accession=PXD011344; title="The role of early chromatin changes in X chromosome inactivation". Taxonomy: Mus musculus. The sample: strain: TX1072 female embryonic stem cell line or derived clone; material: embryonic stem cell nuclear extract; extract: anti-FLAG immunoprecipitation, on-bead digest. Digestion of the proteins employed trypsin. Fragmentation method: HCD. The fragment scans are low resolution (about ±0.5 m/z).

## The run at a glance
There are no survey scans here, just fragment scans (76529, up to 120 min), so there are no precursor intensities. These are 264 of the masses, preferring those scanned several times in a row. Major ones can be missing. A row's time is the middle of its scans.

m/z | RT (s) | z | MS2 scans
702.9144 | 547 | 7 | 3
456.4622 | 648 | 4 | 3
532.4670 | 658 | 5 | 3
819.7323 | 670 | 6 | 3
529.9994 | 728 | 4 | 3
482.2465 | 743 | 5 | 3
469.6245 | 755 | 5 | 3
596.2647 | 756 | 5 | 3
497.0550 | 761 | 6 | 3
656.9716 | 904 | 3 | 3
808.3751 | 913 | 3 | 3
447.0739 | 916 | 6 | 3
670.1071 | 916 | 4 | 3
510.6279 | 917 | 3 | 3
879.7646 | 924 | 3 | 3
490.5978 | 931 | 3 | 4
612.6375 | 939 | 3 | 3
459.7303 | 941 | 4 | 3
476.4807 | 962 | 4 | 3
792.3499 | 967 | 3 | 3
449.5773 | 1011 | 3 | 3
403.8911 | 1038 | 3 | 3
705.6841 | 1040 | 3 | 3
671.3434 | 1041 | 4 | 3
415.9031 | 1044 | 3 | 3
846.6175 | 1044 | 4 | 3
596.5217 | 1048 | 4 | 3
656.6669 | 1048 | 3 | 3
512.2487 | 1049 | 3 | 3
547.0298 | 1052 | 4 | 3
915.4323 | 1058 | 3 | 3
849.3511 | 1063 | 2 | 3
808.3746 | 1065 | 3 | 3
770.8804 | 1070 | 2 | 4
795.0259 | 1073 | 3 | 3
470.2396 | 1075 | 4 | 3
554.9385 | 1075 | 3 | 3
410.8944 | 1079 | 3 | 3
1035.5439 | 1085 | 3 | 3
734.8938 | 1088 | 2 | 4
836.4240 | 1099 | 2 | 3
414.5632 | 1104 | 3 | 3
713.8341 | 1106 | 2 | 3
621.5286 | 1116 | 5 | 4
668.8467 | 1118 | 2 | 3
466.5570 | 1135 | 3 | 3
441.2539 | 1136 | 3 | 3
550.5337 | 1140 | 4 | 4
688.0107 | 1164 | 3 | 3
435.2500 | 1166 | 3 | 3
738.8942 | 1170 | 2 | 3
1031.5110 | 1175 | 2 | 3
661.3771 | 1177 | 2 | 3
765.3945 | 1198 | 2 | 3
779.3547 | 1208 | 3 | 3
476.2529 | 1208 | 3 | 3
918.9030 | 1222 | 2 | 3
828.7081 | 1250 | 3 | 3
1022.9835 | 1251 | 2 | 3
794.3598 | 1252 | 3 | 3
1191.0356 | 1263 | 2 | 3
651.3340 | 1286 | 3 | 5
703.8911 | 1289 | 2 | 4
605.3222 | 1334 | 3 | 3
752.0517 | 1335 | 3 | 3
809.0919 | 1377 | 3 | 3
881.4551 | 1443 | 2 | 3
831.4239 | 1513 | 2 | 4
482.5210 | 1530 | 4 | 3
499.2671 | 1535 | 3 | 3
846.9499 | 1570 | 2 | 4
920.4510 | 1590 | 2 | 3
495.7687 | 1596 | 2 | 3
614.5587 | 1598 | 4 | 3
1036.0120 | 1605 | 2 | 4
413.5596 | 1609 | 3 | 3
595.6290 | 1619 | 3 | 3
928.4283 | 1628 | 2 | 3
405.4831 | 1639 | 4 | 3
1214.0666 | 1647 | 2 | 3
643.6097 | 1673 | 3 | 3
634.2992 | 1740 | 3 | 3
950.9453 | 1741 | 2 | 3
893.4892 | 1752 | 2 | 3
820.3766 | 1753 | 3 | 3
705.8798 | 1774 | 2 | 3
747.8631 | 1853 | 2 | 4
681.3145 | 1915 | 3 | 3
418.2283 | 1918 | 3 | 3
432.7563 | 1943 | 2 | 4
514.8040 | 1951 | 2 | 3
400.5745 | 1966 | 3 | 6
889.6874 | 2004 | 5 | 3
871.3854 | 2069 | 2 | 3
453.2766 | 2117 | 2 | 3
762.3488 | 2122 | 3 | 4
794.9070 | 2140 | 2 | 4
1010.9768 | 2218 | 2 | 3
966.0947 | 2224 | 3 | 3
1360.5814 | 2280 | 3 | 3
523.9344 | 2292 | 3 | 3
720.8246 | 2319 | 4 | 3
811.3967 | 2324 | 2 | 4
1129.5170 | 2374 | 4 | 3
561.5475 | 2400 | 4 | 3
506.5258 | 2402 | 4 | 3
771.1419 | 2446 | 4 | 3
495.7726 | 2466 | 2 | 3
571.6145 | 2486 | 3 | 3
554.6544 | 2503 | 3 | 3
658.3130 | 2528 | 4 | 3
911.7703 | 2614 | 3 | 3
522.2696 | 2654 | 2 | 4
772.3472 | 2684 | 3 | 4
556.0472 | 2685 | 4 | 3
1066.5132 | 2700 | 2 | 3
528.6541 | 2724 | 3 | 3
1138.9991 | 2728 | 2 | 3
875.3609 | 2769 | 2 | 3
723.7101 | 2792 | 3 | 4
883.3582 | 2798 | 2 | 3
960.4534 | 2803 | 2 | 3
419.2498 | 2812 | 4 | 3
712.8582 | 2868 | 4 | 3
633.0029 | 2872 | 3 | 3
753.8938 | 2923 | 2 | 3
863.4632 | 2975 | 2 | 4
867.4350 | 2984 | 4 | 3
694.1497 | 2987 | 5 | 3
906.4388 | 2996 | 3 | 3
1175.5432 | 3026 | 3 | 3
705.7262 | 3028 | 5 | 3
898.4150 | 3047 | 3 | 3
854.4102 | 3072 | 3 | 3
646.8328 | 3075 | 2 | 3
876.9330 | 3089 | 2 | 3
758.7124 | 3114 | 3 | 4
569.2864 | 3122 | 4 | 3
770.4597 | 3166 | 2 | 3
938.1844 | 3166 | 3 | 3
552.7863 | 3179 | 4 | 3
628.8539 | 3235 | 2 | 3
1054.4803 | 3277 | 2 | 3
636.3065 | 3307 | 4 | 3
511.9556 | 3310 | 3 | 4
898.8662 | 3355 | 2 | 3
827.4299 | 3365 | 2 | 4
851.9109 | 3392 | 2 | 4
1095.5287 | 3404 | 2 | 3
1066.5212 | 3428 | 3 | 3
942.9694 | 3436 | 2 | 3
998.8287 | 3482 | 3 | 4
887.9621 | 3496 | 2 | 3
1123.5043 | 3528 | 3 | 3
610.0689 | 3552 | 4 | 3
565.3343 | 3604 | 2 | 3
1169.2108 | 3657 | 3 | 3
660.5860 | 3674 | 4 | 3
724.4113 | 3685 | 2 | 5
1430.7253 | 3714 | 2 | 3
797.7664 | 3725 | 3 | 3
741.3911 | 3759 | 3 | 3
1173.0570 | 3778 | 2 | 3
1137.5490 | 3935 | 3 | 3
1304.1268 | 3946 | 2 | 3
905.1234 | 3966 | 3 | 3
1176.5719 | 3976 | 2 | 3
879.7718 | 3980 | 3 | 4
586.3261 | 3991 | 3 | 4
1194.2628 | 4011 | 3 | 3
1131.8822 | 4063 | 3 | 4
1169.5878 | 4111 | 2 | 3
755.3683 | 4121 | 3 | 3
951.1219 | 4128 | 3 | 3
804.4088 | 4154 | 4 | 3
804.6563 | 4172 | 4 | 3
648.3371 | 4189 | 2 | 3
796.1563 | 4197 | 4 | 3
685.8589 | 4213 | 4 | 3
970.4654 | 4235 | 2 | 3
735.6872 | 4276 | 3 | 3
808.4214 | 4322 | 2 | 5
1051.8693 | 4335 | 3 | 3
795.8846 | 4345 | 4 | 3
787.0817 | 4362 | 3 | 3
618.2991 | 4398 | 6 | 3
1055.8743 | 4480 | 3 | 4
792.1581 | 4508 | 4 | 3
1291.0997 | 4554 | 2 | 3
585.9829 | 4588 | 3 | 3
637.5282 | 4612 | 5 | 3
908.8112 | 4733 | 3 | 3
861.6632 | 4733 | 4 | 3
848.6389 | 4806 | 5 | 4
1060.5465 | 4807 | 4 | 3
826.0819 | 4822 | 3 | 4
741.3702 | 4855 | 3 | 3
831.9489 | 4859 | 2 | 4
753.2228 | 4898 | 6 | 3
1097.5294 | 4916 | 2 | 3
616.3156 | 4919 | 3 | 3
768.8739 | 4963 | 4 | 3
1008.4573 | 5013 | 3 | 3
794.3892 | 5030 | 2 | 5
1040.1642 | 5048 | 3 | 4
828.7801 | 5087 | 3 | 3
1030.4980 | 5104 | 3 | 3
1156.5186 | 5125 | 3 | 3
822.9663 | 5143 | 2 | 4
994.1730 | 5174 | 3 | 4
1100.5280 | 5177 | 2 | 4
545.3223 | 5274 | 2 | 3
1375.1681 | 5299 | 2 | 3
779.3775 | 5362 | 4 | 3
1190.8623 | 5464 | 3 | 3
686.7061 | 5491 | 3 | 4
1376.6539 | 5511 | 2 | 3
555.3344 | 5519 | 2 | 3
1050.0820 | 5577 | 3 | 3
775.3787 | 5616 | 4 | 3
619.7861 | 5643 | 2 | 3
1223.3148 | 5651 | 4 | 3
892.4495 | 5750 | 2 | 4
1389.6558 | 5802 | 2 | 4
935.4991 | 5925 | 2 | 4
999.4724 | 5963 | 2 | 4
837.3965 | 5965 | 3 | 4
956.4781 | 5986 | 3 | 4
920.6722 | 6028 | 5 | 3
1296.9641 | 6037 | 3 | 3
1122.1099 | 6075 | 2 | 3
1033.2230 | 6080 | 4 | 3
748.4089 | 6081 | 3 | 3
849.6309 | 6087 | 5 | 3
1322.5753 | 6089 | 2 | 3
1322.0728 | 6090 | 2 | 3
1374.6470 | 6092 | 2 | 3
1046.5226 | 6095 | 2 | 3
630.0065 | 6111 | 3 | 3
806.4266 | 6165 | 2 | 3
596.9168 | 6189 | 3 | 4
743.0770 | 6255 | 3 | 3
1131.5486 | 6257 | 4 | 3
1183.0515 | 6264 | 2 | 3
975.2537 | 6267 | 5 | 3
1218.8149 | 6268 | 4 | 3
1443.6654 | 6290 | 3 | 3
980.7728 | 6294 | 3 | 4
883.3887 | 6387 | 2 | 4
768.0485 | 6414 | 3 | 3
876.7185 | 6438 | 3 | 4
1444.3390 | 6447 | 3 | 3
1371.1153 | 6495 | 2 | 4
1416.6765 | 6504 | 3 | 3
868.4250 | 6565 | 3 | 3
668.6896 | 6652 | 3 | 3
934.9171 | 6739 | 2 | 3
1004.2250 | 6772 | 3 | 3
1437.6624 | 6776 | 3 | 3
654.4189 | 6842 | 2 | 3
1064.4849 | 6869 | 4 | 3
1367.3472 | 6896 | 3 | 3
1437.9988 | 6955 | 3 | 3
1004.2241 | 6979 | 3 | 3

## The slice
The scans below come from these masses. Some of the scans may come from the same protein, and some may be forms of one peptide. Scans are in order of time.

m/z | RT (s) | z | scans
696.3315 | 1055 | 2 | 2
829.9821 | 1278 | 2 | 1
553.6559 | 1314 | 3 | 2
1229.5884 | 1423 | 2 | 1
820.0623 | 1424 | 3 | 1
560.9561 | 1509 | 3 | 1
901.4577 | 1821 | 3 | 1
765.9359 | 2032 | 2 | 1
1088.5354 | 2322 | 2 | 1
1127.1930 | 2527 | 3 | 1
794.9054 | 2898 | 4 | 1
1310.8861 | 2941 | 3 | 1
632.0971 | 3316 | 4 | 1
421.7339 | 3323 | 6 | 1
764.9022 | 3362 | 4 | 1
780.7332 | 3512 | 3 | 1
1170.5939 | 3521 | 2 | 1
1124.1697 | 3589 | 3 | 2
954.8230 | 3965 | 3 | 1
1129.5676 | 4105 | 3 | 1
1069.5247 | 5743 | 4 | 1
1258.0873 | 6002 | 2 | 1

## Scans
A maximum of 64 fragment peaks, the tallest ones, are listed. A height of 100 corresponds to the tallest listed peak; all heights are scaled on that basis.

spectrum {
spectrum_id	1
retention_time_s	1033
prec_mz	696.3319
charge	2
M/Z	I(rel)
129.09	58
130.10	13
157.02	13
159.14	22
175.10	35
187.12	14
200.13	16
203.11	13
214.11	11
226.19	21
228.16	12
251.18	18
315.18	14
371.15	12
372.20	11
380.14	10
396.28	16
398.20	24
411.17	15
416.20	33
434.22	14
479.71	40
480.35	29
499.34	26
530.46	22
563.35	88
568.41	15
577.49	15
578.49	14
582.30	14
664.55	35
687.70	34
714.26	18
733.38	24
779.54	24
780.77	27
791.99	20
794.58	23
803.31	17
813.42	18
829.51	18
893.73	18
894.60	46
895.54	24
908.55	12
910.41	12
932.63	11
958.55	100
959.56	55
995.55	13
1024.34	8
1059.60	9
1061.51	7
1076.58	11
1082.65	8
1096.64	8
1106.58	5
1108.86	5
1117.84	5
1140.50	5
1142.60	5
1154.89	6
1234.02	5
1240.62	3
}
Identified fragments:
157.02: b2-H2O
175.10: b2 or y1
214.11: b3-H2O
315.18: b4-H2O
416.20: b5-H2O
434.22: b5
479.71: y9²⁺
530.46: y10²⁺
563.35: y5
687.70: precursor-H2O²⁺
733.38: y7
829.51: b9
908.55: b10-H2O
958.55: y9
959.56: y9 13C
1059.60: y10
1142.60: y11-H2O
Candidate: SSGTTPQGLPGSM[Oxidation]R
Confidence: 0.90
Protein: G2 and S phase-expressed protein 1 (Gtse1, Q8R080)

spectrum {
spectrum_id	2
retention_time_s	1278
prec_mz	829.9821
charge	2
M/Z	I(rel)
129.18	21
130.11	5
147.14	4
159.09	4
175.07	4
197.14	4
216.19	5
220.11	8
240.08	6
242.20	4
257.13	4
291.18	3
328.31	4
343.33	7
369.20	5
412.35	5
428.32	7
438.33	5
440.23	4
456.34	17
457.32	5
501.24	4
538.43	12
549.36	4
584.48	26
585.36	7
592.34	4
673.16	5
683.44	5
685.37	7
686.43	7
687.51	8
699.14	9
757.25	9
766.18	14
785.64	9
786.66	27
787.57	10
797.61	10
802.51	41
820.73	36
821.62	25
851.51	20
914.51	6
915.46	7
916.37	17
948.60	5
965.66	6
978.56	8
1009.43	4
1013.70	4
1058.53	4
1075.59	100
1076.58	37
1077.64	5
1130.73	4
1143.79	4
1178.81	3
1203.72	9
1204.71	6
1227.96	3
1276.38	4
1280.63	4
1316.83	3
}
Identified fragments:
175.07: y1
343.33: b3
428.32: a4
438.33: b4-H2O
456.34: b4
457.32: b4 13C
538.43: y10²⁺
584.48: b5
585.36: b5 13C
757.25: y14-H2O²⁺
766.18: y14²⁺
820.73: precursor-H2O²⁺
978.56: y9
1058.53: y10-NH3
1075.59: y10
1076.58: y10 13C
1203.72: y11
1204.71: y11 13C
1316.83: y12
Candidate: KTLLKPPGYTGNLTR
Confidence: 0.98
Protein: G2 and S phase-expressed protein 1 (Gtse1, Q8R080)

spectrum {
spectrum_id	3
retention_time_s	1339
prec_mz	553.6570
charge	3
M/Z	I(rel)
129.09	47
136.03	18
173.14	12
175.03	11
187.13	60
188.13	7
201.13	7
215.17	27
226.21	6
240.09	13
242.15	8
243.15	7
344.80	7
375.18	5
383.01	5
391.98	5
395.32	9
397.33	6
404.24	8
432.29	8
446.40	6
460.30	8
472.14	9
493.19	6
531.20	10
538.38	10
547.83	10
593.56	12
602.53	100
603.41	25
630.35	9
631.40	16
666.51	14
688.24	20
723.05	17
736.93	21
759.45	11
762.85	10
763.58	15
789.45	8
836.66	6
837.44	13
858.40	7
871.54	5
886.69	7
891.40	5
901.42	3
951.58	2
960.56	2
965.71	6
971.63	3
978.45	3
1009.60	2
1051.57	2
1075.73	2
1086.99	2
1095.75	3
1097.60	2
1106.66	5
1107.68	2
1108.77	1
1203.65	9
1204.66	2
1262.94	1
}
Identified fragments:
129.09: y1-H2O
136.03: immonium Y
187.13: a2
215.17: b2
344.80: y6²⁺
395.32: y7²⁺
404.24: y3
547.83: precursor-H2O³⁺
593.56: y11-H2O²⁺
602.53: y11²⁺
631.40: y5
666.51: y12²⁺
688.24: y6
723.05: y13²⁺
789.45: y7
971.63: b9
1009.60: y9
1106.66: y10
1107.68: y10 13C
1203.65: y11
1204.66: y11 13C
Candidate: TLLKPPGYTGNLTRK
Confidence: 0.99
Protein: G2 and S phase-expressed protein 1 (Gtse1, Q8R080)

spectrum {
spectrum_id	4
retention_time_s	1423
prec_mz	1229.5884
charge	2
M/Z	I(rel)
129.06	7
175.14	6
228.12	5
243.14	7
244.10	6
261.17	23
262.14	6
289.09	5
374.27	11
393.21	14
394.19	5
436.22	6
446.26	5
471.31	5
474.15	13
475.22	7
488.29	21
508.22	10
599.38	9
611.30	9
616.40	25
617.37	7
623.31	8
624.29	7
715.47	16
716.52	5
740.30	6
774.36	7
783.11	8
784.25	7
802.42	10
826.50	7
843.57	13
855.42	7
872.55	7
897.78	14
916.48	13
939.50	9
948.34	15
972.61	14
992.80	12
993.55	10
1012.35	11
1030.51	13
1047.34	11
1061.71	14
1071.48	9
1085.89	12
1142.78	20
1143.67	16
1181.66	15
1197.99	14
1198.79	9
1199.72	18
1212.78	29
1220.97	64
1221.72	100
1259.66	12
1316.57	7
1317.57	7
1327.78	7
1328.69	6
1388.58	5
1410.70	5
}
Identified fragments:
175.14: b2
243.14: y2-H2O
261.17: a3 or y2
289.09: b3
374.27: y3
436.22: b4
471.31: y4-NH3
488.29: y4
599.38: y5-NH3
616.40: y5
617.37: y5 13C
715.47: y6
716.52: y6 13C
774.36: a7
802.42: b7
826.50: y7-NH3
843.57: y7
872.55: b16²⁺
897.78: y16²⁺
916.48: b8
948.34: y17²⁺
972.61: y8
1030.51: b9
1142.78: y10 or y20²⁺
1181.66: y11-H2O
1199.72: y11
1220.97: precursor-H2O²⁺
1259.66: b11
1316.57: b12
1317.57: b12 13C
1327.78: y12
1328.69: y12 13C
Candidate: SSNFQTHNNTQGGLEQVQNINK
Confidence: 0.99
Protein: Methylcytosine dioxygenase TET2 (Tet2, Q4JK59)

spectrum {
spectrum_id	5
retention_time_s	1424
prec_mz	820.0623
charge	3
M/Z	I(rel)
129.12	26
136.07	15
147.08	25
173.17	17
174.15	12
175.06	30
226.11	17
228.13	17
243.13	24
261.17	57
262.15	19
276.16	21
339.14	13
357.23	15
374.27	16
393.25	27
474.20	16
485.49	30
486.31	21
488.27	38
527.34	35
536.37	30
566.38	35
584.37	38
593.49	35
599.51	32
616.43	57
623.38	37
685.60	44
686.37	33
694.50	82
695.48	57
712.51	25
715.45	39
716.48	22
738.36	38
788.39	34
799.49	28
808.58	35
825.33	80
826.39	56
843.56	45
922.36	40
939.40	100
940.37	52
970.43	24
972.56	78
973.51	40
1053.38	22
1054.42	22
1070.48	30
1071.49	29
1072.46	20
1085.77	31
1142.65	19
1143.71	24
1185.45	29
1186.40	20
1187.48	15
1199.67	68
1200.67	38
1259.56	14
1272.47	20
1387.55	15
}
Same neutral mass as scan 4, at another charge and at about the same time. Recurring here: that scan's b11, y3, y4, y5, y6, y7, y8 and y11.
Identified fragments:
129.12: y1-H2O
147.08: y1 or a2
175.06: b2
243.13: y2-H2O
261.17: y2
357.23: y3-NH3
374.27: y3
488.27: y4
566.38: b10²⁺
616.43: y5
715.45: y6
716.48: y6 13C
799.49: b15-H2O²⁺
808.58: b15²⁺
843.56: y7
922.36: b17²⁺
972.56: y8
973.51: y8 13C
1085.77: y19²⁺ or y9
1142.65: y10
1199.67: y11
1200.67: y11 13C
1259.56: b11
Candidate: SSNFQTHNNTQGGLEQVQNINK
Confidence: 0.99
Protein: Methylcytosine dioxygenase TET2 (Tet2, Q4JK59)

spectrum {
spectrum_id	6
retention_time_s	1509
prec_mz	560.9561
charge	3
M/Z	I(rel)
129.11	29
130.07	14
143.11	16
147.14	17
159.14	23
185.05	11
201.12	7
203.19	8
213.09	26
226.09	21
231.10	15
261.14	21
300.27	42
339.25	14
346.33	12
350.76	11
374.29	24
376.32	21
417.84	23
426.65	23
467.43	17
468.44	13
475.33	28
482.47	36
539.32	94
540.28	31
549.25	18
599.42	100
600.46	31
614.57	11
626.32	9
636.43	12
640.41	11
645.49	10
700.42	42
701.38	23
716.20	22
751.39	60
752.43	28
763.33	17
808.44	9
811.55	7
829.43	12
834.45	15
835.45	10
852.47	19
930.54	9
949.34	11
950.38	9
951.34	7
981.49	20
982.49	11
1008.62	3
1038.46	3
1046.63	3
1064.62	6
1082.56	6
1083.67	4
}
Identified fragments:
129.11: y1-H2O
147.14: y1
261.14: y2
300.27: y5²⁺
350.76: y6²⁺
374.29: y3
376.32: b7²⁺
417.84: b8-H2O²⁺
426.65: b8²⁺
482.47: b9-H2O²⁺
539.32: b5
540.28: b5 13C
599.42: y5
600.46: y5 13C
636.43: b6
645.49: b12-H2O²⁺
700.42: y6
701.38: y6 13C
751.39: b7
752.43: b7 13C
811.55: y7-H2O
829.43: y7
834.45: b8-H2O
835.45: b8-H2O 13C
852.47: b8
930.54: y8
981.49: b9
982.49: b9 13C
1064.62: b10-H2O
1082.56: b10
1083.67: b10 13C
Candidate: GPRLDPDTETPQLNK
Confidence: 0.99
Protein: G2 and S phase-expressed protein 1 (Gtse1, Q8R080)

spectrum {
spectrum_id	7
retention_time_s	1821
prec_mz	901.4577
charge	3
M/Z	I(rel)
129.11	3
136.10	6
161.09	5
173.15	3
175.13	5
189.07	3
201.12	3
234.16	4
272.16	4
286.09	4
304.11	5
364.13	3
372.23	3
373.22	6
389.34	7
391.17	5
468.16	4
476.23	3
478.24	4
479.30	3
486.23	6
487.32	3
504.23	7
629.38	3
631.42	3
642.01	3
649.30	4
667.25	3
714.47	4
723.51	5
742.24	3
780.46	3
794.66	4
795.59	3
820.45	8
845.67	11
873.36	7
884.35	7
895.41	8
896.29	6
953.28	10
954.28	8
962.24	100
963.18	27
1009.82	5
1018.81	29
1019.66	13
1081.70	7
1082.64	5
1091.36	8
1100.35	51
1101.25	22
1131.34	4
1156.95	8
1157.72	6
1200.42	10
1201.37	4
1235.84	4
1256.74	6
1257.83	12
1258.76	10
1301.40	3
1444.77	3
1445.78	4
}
Identified fragments:
129.11: y1-H2O
136.10: immonium Y
161.09: a2
175.13: y3²⁺
189.07: b2
234.16: y2
286.09: b3-H2O
304.11: b3
373.22: b4-H2O
391.17: b4
478.24: y4
486.23: b5-H2O
504.23: b5
649.30: b6-H2O
667.25: b6
714.47: y6
780.46: b7
895.41: precursor-H2O³⁺
953.28: y16-H2O²⁺
962.24: y16²⁺
1018.81: y17²⁺
1100.35: y18²⁺
1156.95: y19²⁺
1200.42: y20²⁺
1257.83: y21²⁺
1301.40: y22²⁺
Candidate: TSDSLYLPTIERPHLHQHVEDSK
Confidence: 0.99
Protein: Leucine-rich repeat and calponin homology domain-containing protein 1 (Lrch1, P62046)

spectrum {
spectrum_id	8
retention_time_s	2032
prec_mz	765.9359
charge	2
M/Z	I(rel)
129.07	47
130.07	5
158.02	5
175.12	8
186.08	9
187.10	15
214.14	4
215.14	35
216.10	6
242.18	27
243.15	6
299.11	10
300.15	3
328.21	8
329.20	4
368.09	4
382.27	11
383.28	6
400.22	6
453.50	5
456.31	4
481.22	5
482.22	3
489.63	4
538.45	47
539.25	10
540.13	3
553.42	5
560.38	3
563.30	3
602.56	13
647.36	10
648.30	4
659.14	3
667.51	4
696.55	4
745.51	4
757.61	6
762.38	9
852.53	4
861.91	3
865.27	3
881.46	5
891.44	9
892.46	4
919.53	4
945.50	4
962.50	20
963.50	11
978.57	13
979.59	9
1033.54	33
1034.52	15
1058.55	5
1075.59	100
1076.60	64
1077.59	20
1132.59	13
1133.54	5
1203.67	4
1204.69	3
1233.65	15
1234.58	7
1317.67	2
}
Compared with scan 3, this peptide measures about 128.09 Da lighter. The peaks in common include scan 3's b2. Shifted by that mass, divided by the ion's charge: that scan's y6 to 560.38 (y5 here), y9 to 881.46 (y8 here), y10 to 978.57 (y9 here), y11 to 1075.59 (y10 here), y11²⁺ to 538.45 (y10²⁺ here).
Identified fragments:
158.02: y1-NH3
175.12: y1
187.10: a2
215.14: b2
328.21: b3
456.31: b4
538.45: y10²⁺
553.42: b5
560.38: y5
602.56: y11²⁺
659.14: y12²⁺
852.53: b8-H2O
881.46: y8
978.57: y9
979.59: y9 13C
1058.55: y10-NH3
1075.59: y10
1076.60: y10 13C
1203.67: y11
1204.69: y11 13C
Candidate: TLLKPPGYTGNLTR
Confidence: 0.99
Protein: G2 and S phase-expressed protein 1 (Gtse1, Q8R080)

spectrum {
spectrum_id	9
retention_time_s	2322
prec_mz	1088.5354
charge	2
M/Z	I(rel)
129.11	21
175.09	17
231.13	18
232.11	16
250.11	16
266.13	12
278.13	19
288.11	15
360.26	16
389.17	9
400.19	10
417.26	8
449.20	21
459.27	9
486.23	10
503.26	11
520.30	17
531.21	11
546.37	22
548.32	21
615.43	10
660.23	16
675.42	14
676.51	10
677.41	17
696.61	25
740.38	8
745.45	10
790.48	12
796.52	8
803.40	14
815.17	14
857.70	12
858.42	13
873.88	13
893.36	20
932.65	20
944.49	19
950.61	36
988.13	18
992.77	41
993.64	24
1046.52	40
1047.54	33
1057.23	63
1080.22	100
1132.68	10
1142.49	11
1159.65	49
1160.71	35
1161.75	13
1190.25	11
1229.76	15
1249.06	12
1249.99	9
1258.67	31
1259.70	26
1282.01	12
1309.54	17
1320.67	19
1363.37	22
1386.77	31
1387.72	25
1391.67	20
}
Identified fragments:
175.09: y1
250.11: a2
278.13: b2
360.26: y3
449.20: b4
520.30: a5
531.21: b5-NH3
546.37: y5
548.32: b5
675.42: y6
677.41: b6
790.48: b7
803.40: y7
815.17: y14²⁺
932.65: y8
1046.52: y9
1047.54: y9 13C
1159.65: y10
1160.71: y10 13C
1258.67: y11
1259.70: y11 13C
1386.77: y12
1387.72: y12 13C
Candidate: NYNGVEIQVLNEQEGEKGR
Confidence: 0.99
Protein: Methylcytosine dioxygenase TET2 (Tet2, Q4JK59)

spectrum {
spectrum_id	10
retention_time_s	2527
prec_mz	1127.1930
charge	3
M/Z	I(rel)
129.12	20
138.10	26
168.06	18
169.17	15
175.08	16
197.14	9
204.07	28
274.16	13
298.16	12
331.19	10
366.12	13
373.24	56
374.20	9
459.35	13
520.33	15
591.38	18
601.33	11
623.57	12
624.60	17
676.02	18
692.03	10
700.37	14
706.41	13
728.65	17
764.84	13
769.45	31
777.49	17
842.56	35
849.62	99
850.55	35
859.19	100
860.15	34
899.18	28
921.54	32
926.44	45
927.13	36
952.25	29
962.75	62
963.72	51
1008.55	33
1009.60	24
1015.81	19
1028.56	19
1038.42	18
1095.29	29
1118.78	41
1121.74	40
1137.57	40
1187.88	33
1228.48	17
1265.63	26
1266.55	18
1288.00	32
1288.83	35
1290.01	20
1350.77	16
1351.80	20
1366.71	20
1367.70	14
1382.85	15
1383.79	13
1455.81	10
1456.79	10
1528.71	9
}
Identified fragments:
175.08: b2 or y1
331.19: b3
373.24: y3
374.20: y3 13C
459.35: b4
520.33: y4
591.38: y5
700.37: b14²⁺
706.41: y6
764.84: b15²⁺
769.45: b7
777.49: y7
921.54: y9
926.44: y18²⁺
1008.55: y10
1137.57: y11
1265.63: y12
1266.55: y12 13C
1366.71: y13
1367.70: y13 13C
1528.71: b15
Candidate: SSRQPNVSGLSDNGEPVTSTTQESSGADAFPTR
Confidence: 0.99
Protein: Methylcytosine dioxygenase TET2 (Tet2, Q4JK59)

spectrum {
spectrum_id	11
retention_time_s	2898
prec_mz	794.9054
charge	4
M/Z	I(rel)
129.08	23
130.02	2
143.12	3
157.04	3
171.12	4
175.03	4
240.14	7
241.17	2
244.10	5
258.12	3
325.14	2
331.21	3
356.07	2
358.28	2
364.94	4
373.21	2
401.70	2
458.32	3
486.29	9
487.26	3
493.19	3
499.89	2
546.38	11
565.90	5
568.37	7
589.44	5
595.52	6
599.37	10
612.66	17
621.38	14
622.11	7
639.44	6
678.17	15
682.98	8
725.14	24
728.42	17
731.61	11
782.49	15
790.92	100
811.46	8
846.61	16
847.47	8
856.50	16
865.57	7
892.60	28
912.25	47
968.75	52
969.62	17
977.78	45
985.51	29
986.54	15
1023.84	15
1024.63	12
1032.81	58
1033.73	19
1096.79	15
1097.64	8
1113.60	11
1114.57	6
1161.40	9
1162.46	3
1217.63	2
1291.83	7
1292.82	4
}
Identified fragments:
129.08: a2
157.04: b2
240.14: b3-H2O
258.12: b3
358.28: y3-NH3
373.21: b4
458.32: a5
486.29: b5
487.26: b5 13C
599.37: b6
728.42: b7
892.60: y8
985.51: b17²⁺
Candidate: VGTDLLEEEITKFEEHVQSVDIAAFDKI with an M+1 precursor
Confidence: 0.80
Lower-ranked matches: VGTDLLEEEITKFEEHVQ[Deamidated]SVDIAAFDKI, 0.05
Protein: Elongation factor 1-delta (Eef1d, P57776)

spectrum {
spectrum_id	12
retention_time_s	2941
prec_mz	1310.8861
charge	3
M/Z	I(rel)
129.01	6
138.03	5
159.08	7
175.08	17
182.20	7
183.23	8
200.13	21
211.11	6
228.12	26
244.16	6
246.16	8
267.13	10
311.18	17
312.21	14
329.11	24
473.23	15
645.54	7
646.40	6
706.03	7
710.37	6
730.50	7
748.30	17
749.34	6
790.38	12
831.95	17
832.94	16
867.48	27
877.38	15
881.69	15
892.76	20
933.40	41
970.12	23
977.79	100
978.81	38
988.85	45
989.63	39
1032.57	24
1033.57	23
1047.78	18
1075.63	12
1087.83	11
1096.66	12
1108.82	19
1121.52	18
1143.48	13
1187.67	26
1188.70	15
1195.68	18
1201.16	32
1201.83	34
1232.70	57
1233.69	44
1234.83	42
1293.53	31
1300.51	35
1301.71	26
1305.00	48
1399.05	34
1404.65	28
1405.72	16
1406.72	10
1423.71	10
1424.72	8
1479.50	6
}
Identified fragments:
159.08: immonium W
175.08: y1
200.13: a2
211.11: b2-NH3
228.12: b2
246.16: y2
311.18: b3-H2O
329.11: b3
473.23: y4
730.50: y7-H2O
748.30: y7
749.34: y7 13C
877.38: y8
970.12: y18²⁺
1121.52: y10
1201.16: y34³⁺
1293.53: y12
1300.51: y24-H2O²⁺
1479.50: y14
Candidate: QVTPGPATRPGYSDYTQGDSWGEGEGDEDEGCDQVAR with an M+1 precursor
Confidence: 0.85
Protein: ADP-ribosylation factor-like protein 6-interacting protein 6 (Arl6ip6, Q8BH07)

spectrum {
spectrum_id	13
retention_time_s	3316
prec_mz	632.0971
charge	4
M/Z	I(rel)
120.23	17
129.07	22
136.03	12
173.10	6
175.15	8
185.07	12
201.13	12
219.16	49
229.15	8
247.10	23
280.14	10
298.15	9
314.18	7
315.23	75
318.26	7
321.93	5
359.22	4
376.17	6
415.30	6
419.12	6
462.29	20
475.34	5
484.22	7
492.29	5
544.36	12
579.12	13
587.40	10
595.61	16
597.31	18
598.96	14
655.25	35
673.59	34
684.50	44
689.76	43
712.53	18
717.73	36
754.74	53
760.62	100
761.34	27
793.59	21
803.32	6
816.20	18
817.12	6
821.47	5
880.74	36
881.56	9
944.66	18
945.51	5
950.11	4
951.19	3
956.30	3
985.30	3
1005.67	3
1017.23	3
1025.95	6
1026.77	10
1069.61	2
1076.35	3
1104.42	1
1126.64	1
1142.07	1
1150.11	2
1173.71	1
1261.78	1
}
Identified fragments:
120.23: immonium F
136.03: immonium Y
175.15: y1
219.16: a2
229.15: b2-H2O
247.10: b2
314.18: y2-NH3
321.93: y5²⁺
376.17: b3
475.34: b4
544.36: y14³⁺
587.40: y15³⁺
598.96: y10²⁺
655.25: y11²⁺
684.50: y17³⁺
717.73: y18³⁺
760.62: y19³⁺
793.59: y20³⁺
816.20: y14²⁺
821.47: b14²⁺
880.74: y15²⁺
944.66: y16²⁺
1017.23: y17-H2O²⁺
1025.95: y17²⁺
Candidate: FVEVYKEAHLLALQIESHSRR
Confidence: 0.99
Protein: G2 and S phase-expressed protein 1 (Gtse1, Q8R080)

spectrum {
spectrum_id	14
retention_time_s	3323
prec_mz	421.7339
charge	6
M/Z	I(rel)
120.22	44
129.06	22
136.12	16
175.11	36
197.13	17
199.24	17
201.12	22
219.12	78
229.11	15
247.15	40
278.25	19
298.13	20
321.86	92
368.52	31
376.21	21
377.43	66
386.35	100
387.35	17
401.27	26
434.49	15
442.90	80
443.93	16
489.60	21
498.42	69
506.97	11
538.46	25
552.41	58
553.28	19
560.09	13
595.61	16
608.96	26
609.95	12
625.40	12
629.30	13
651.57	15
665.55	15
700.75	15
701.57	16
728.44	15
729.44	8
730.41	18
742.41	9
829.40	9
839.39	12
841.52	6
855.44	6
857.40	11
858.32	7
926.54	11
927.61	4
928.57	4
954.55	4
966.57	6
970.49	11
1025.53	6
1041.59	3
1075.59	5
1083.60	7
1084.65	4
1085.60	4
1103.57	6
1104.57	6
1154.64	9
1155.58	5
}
The same neutral mass as scan 13, in a different charge state and at about the same time. Recurring here: that scan's b2, b3, y1 and y5²⁺.
Identified fragments:
120.22: immonium F
136.12: immonium Y
175.11: y1
219.12: a2
229.11: b2-H2O
247.15: b2
278.25: y4²⁺
321.86: y5²⁺
376.21: b3
386.35: y6²⁺
401.27: y3-NH3
442.90: y7²⁺
506.97: y8²⁺
552.41: b9²⁺
608.96: b10²⁺
625.40: y5-NH3
665.55: b11²⁺
700.75: b12²⁺
966.57: b8
1103.57: b9
Candidate: FVEVYKEAHLLALQIESHSRR
Confidence: 0.99
Protein: G2 and S phase-expressed protein 1 (Gtse1, Q8R080)

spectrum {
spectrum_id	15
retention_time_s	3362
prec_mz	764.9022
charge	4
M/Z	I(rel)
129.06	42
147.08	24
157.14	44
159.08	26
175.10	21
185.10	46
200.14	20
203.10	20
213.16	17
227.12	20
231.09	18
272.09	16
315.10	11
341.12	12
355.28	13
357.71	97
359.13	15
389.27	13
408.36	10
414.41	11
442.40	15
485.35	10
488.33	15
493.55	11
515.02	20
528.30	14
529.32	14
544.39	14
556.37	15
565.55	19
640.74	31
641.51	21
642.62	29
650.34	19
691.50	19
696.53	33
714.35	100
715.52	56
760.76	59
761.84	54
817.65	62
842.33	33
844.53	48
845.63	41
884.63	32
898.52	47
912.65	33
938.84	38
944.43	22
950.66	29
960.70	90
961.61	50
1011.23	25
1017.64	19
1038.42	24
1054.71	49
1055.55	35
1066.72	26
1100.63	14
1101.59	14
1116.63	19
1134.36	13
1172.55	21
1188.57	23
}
Identified fragments:
157.14: y1-H2O
175.10: y1
272.09: y2
341.12: y3-H2O
357.71: y6²⁺
359.13: y3
414.41: y7²⁺ or a4
442.40: b4
488.33: y4
714.35: y6
715.52: y6 13C
760.76: precursor-H2O⁴⁺
844.53: y15²⁺
884.63: y8
944.43: y17²⁺
1172.55: b21²⁺
Candidate: LTLNLKEDEIEAHVPKENVGLPEESPR
Confidence: 0.90
Protein: Protein ELYS (Ahctf1, Q8CJF7)

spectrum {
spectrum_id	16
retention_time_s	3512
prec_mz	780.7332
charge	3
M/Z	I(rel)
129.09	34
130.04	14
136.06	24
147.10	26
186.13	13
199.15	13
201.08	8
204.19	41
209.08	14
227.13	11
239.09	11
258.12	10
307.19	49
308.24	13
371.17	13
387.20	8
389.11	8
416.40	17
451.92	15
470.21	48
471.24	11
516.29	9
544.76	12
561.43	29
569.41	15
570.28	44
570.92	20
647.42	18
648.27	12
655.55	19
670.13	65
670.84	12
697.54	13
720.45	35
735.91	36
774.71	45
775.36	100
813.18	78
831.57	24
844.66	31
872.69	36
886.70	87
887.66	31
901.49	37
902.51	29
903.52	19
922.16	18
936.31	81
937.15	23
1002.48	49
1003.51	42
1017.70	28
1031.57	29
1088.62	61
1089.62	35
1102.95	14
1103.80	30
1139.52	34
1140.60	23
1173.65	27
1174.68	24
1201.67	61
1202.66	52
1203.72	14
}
Identified fragments:
129.09: a1 or y1-H2O
136.06: immonium Y
147.10: y1
186.13: y2-H2O
204.19: y2
258.12: b2
307.19: y3
387.20: b3
416.40: b7²⁺
451.92: b8²⁺
470.21: y4
471.24: y4 13C
516.29: b9²⁺
544.76: b10²⁺
561.43: y10-H2O²⁺
569.41: y5
570.28: y10²⁺
647.42: b5
655.55: y12²⁺
670.13: b12²⁺
774.71: precursor-H2O³⁺
813.18: b15²⁺
831.57: b7
886.70: b16²⁺
901.49: y8
936.31: b17²⁺
1002.48: y9
1017.70: b18²⁺
1031.57: b9
1088.62: b10
1089.62: b10 13C
1139.52: y10
1140.60: y10 13C
1201.67: b11
1202.66: b11 13C
Candidate: RTELFIAAEGIHTGQFVYCGK
Confidence: 0.99
Protein: Large ribosomal subunit protein uL2 (Rpl8, P62918)

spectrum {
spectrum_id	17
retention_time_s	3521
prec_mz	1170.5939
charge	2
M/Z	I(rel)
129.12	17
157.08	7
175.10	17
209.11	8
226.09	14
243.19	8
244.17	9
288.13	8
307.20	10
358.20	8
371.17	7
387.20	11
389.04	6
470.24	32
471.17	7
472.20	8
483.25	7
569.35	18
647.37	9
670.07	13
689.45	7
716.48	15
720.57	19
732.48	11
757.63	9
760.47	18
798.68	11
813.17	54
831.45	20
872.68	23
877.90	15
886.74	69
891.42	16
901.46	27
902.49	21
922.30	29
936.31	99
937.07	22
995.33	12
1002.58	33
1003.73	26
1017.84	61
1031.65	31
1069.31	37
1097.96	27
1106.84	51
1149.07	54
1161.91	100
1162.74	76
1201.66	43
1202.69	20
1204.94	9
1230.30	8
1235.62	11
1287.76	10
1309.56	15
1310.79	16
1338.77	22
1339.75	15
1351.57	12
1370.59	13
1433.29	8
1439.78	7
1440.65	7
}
The same neutral mass as scan 16, in a different charge state and at about the same time. The peaks in common include scan 16's b16²⁺, b17²⁺, b18²⁺, y3, y4, y5, y8 and y9.
Identified fragments:
129.12: a1 or y1-H2O
307.20: y3
387.20: b3
470.24: y4
471.17: y4 13C
472.20: a4
483.25: b4-NH3
569.35: y5
647.37: b5
670.07: b12²⁺
716.48: y6
720.57: b13²⁺
732.48: a6
760.47: b6
813.17: b15²⁺
831.45: b7
886.74: b16²⁺
901.46: y8
902.49: b8
936.31: b17²⁺
1002.58: y9
1003.73: y9 13C
1017.84: b18²⁺
1031.65: b9
1069.31: b19²⁺
1161.91: precursor-H2O²⁺
1201.66: b11
1202.69: b11 13C
1235.62: y11-NH3
1309.56: y12
1310.79: a12
1338.77: b12
1339.75: b12 13C
1439.78: b13
1440.65: b13 13C
Candidate: RTELFIAAEGIHTGQFVYCGK
Confidence: 0.99
Protein: Large ribosomal subunit protein uL2 (Rpl8, P62918)

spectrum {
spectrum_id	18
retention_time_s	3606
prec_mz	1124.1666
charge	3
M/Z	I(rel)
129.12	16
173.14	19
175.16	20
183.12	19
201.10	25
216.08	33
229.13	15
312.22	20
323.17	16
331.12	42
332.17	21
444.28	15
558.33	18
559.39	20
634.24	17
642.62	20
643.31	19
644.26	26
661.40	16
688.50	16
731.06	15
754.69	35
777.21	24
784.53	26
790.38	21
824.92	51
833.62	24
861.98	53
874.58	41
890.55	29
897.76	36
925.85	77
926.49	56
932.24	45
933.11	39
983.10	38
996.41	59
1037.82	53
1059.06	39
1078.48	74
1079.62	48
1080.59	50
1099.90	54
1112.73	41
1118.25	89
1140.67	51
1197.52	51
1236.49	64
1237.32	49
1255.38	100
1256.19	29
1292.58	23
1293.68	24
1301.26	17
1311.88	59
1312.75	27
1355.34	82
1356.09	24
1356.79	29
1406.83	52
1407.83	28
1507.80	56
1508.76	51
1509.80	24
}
Identified fragments: no assignments
Candidate: unassigned

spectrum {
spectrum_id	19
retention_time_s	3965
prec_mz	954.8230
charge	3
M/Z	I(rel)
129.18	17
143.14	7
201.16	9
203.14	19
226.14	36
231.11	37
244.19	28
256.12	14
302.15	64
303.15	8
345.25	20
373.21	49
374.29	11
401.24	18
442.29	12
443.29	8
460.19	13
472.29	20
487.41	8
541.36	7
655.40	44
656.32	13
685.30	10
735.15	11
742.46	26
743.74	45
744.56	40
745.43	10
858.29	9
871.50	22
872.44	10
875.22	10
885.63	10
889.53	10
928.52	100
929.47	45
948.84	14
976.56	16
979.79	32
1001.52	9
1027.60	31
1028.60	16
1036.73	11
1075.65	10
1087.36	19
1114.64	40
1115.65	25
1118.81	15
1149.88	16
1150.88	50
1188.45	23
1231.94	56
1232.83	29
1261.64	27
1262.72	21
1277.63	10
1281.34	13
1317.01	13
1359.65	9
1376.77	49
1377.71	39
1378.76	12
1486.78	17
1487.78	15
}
Identified fragments:
129.18: y1-H2O
201.16: b4²⁺
203.14: a2
226.14: y2-H2O
231.11: b2
244.19: y2
302.15: b3
345.25: y3
373.21: a4
401.24: b4
541.36: y6-NH3
655.40: y7
656.32: y7 13C
735.15: y15-H2O²⁺
742.46: y8
743.74: y15²⁺
871.50: y9
872.44: y9 13C
875.22: b16²⁺
928.52: y10
929.47: y10 13C
948.84: precursor-H2O³⁺
979.79: y19²⁺
1027.60: y11
1028.60: y11 13C
1036.73: y20²⁺
1087.36: y21²⁺
1114.64: y12
1115.65: y12 13C
1188.45: y23²⁺
1231.94: y24²⁺
1261.64: y13
1262.72: y13 13C
1277.63: b12
1281.34: y25²⁺
1317.01: y26²⁺
1359.65: b13-NH3
1376.77: b13
1377.71: b13 13C
1486.78: y15
1487.78: y15 13C
Candidate: TEAVSTTTNPFKVPQFSVGESPGGVTPK
Confidence: 0.99
Protein: G2 and S phase-expressed protein 1 (Gtse1, Q8R080)

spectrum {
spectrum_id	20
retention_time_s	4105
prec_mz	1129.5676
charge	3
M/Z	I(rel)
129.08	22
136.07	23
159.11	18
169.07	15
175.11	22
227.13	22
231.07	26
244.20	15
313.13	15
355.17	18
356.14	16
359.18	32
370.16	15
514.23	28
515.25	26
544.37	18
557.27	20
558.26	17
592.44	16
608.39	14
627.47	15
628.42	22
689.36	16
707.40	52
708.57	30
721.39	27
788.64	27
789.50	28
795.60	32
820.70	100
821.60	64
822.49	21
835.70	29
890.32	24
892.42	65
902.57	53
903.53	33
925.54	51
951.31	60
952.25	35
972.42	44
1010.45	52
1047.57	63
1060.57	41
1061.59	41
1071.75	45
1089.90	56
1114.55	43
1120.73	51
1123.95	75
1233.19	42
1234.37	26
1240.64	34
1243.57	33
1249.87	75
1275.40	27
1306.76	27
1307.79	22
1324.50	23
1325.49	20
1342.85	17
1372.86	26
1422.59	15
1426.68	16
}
Identified fragments:
175.11: y1
231.07: b2
359.18: b3
627.47: b17³⁺
689.36: y13²⁺
721.39: b7-H2O
835.70: b15²⁺
892.42: b16²⁺
902.57: y8
903.53: y8 13C
972.42: y18²⁺
1060.57: y10
1306.76: y12 or b12
1324.50: y24²⁺
1422.59: y26²⁺
1426.68: b13-NH3
Candidate: TEQPSPVVHSFPHPELPEAFVGTPISNTSQR with an M+1 precursor
Confidence: 0.75
Lower-ranked matches: TEQPSPVVHSFPHPELPEAFVGTPISN[Deamidated]TSQR, 0.10
Protein: Protein ELYS (Ahctf1, Q8CJF7)

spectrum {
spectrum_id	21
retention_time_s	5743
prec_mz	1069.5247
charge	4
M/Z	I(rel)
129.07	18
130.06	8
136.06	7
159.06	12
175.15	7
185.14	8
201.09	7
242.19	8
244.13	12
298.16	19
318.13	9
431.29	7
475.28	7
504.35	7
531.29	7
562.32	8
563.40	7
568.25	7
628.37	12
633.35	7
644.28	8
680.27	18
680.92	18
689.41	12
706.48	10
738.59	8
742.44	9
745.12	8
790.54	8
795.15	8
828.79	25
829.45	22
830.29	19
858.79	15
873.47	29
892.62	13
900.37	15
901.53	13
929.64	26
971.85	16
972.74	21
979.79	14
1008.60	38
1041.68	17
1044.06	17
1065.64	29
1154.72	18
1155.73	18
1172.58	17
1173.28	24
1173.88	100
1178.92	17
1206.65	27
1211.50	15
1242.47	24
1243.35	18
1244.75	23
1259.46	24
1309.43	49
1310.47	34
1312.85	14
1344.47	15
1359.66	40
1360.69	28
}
Identified fragments:
136.06: immonium Y
159.06: immonium W
175.15: y1
242.19: b2-NH3
298.16: b3-H2O
431.29: b4
531.29: y8²⁺
1154.72: y18²⁺
1211.50: y19²⁺
1259.46: y20²⁺
1359.66: y22²⁺
Candidate: Q[Deamidated]EGDSEPSVTQIADVVTPLWTVPYTEQLEQKRLECER
Confidence: 0.25
Lower-ranked matches: QEGDSEPSVTQ[Deamidated]IADVVTPLWTVPYTEQLEQKRLECER, 0.20; QEGDSEPSVTQIADVVTPLWTVPYTEQLEQKRLECER with an M+1 precursor, 0.10
Protein: tRNA (uracil-5-)-methyltransferase homolog A (Trmt2a, Q8BNV1), if the peptide is right

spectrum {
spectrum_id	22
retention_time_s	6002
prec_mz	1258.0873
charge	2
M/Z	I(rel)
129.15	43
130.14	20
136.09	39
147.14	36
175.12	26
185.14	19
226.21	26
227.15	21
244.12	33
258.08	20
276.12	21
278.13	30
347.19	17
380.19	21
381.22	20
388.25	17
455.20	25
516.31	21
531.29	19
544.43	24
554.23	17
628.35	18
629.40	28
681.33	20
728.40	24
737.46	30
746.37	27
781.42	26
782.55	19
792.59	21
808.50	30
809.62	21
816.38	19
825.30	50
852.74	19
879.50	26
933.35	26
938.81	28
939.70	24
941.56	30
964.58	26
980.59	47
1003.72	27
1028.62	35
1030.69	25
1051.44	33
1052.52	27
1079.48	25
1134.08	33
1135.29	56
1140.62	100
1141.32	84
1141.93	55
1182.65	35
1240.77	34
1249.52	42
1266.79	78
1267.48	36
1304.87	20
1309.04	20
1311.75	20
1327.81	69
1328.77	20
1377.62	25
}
Identified fragments: no assignments
Candidate: not identified

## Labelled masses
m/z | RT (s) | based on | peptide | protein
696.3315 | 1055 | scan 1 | SSGTTPQGLPGSM[Oxidation]R | Gtse1
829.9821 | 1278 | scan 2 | KTLLKPPGYTGNLTR | Gtse1
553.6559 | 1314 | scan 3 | TLLKPPGYTGNLTRK | Gtse1
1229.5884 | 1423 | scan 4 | SSNFQTHNNTQGGLEQVQNINK | Tet2
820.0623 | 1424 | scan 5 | SSNFQTHNNTQGGLEQVQNINK | Tet2
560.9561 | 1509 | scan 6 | GPRLDPDTETPQLNK | Gtse1
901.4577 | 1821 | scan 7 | TSDSLYLPTIERPHLHQHVEDSK | Lrch1
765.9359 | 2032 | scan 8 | TLLKPPGYTGNLTR | Gtse1
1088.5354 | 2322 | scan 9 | NYNGVEIQVLNEQEGEKGR | Tet2
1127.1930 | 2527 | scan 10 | SSRQPNVSGLSDNGEPVTSTTQESSGADAFPTR | Tet2
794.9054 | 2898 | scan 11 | VGTDLLEEEITKFEEHVQSVDIAAFDKI with an M+1 precursor (uncertain) | Eef1d
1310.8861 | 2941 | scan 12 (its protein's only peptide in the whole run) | QVTPGPATRPGYSDYTQGDSWGEGEGDEDEGCDQVAR with an M+1 precursor | Arl6ip6 (rests on one peptide)
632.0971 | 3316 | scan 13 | FVEVYKEAHLLALQIESHSRR | Gtse1
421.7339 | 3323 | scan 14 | FVEVYKEAHLLALQIESHSRR | Gtse1
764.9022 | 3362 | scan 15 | LTLNLKEDEIEAHVPKENVGLPEESPR | Ahctf1
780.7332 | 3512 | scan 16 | RTELFIAAEGIHTGQFVYCGK | Rpl8
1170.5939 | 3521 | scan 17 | RTELFIAAEGIHTGQFVYCGK | Rpl8
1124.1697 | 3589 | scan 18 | unlabelled | -
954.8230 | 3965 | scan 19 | TEAVSTTTNPFKVPQFSVGESPGGVTPK | Gtse1
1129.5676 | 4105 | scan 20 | TEQPSPVVHSFPHPELPEAFVGTPISNTSQR with an M+1 precursor (uncertain) | Ahctf1
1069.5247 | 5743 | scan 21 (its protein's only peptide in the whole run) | Q[Deamidated]EGDSEPSVTQIADVVTPLWTVPYTEQLEQKRLECER (only a guess) | Trmt2a, if the peptide is right (rests on one peptide)
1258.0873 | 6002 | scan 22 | unlabelled | -

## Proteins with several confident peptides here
- Scans 1, 2, 3, 6, 8, 13, 14 and 19: 7 peptides of G2 and S phase-expressed protein 1 (Gtse1, Q8R080). These scans cover residues 80-100, 294-309, 411-425, 440-467 and 492-505 of its 741 residues.
- Scans 4, 5, 9 and 10: 3 peptides of Methylcytosine dioxygenase TET2 (Tet2, Q4JK59). These scans cover residues 134-185 and 746-767 of its 1912 residues.
- Scans 15 and 20: 2 peptides of Protein ELYS (Ahctf1, Q8CJF7). These scans cover residues 1083-1113 and 1483-1509 of its 2243 residues.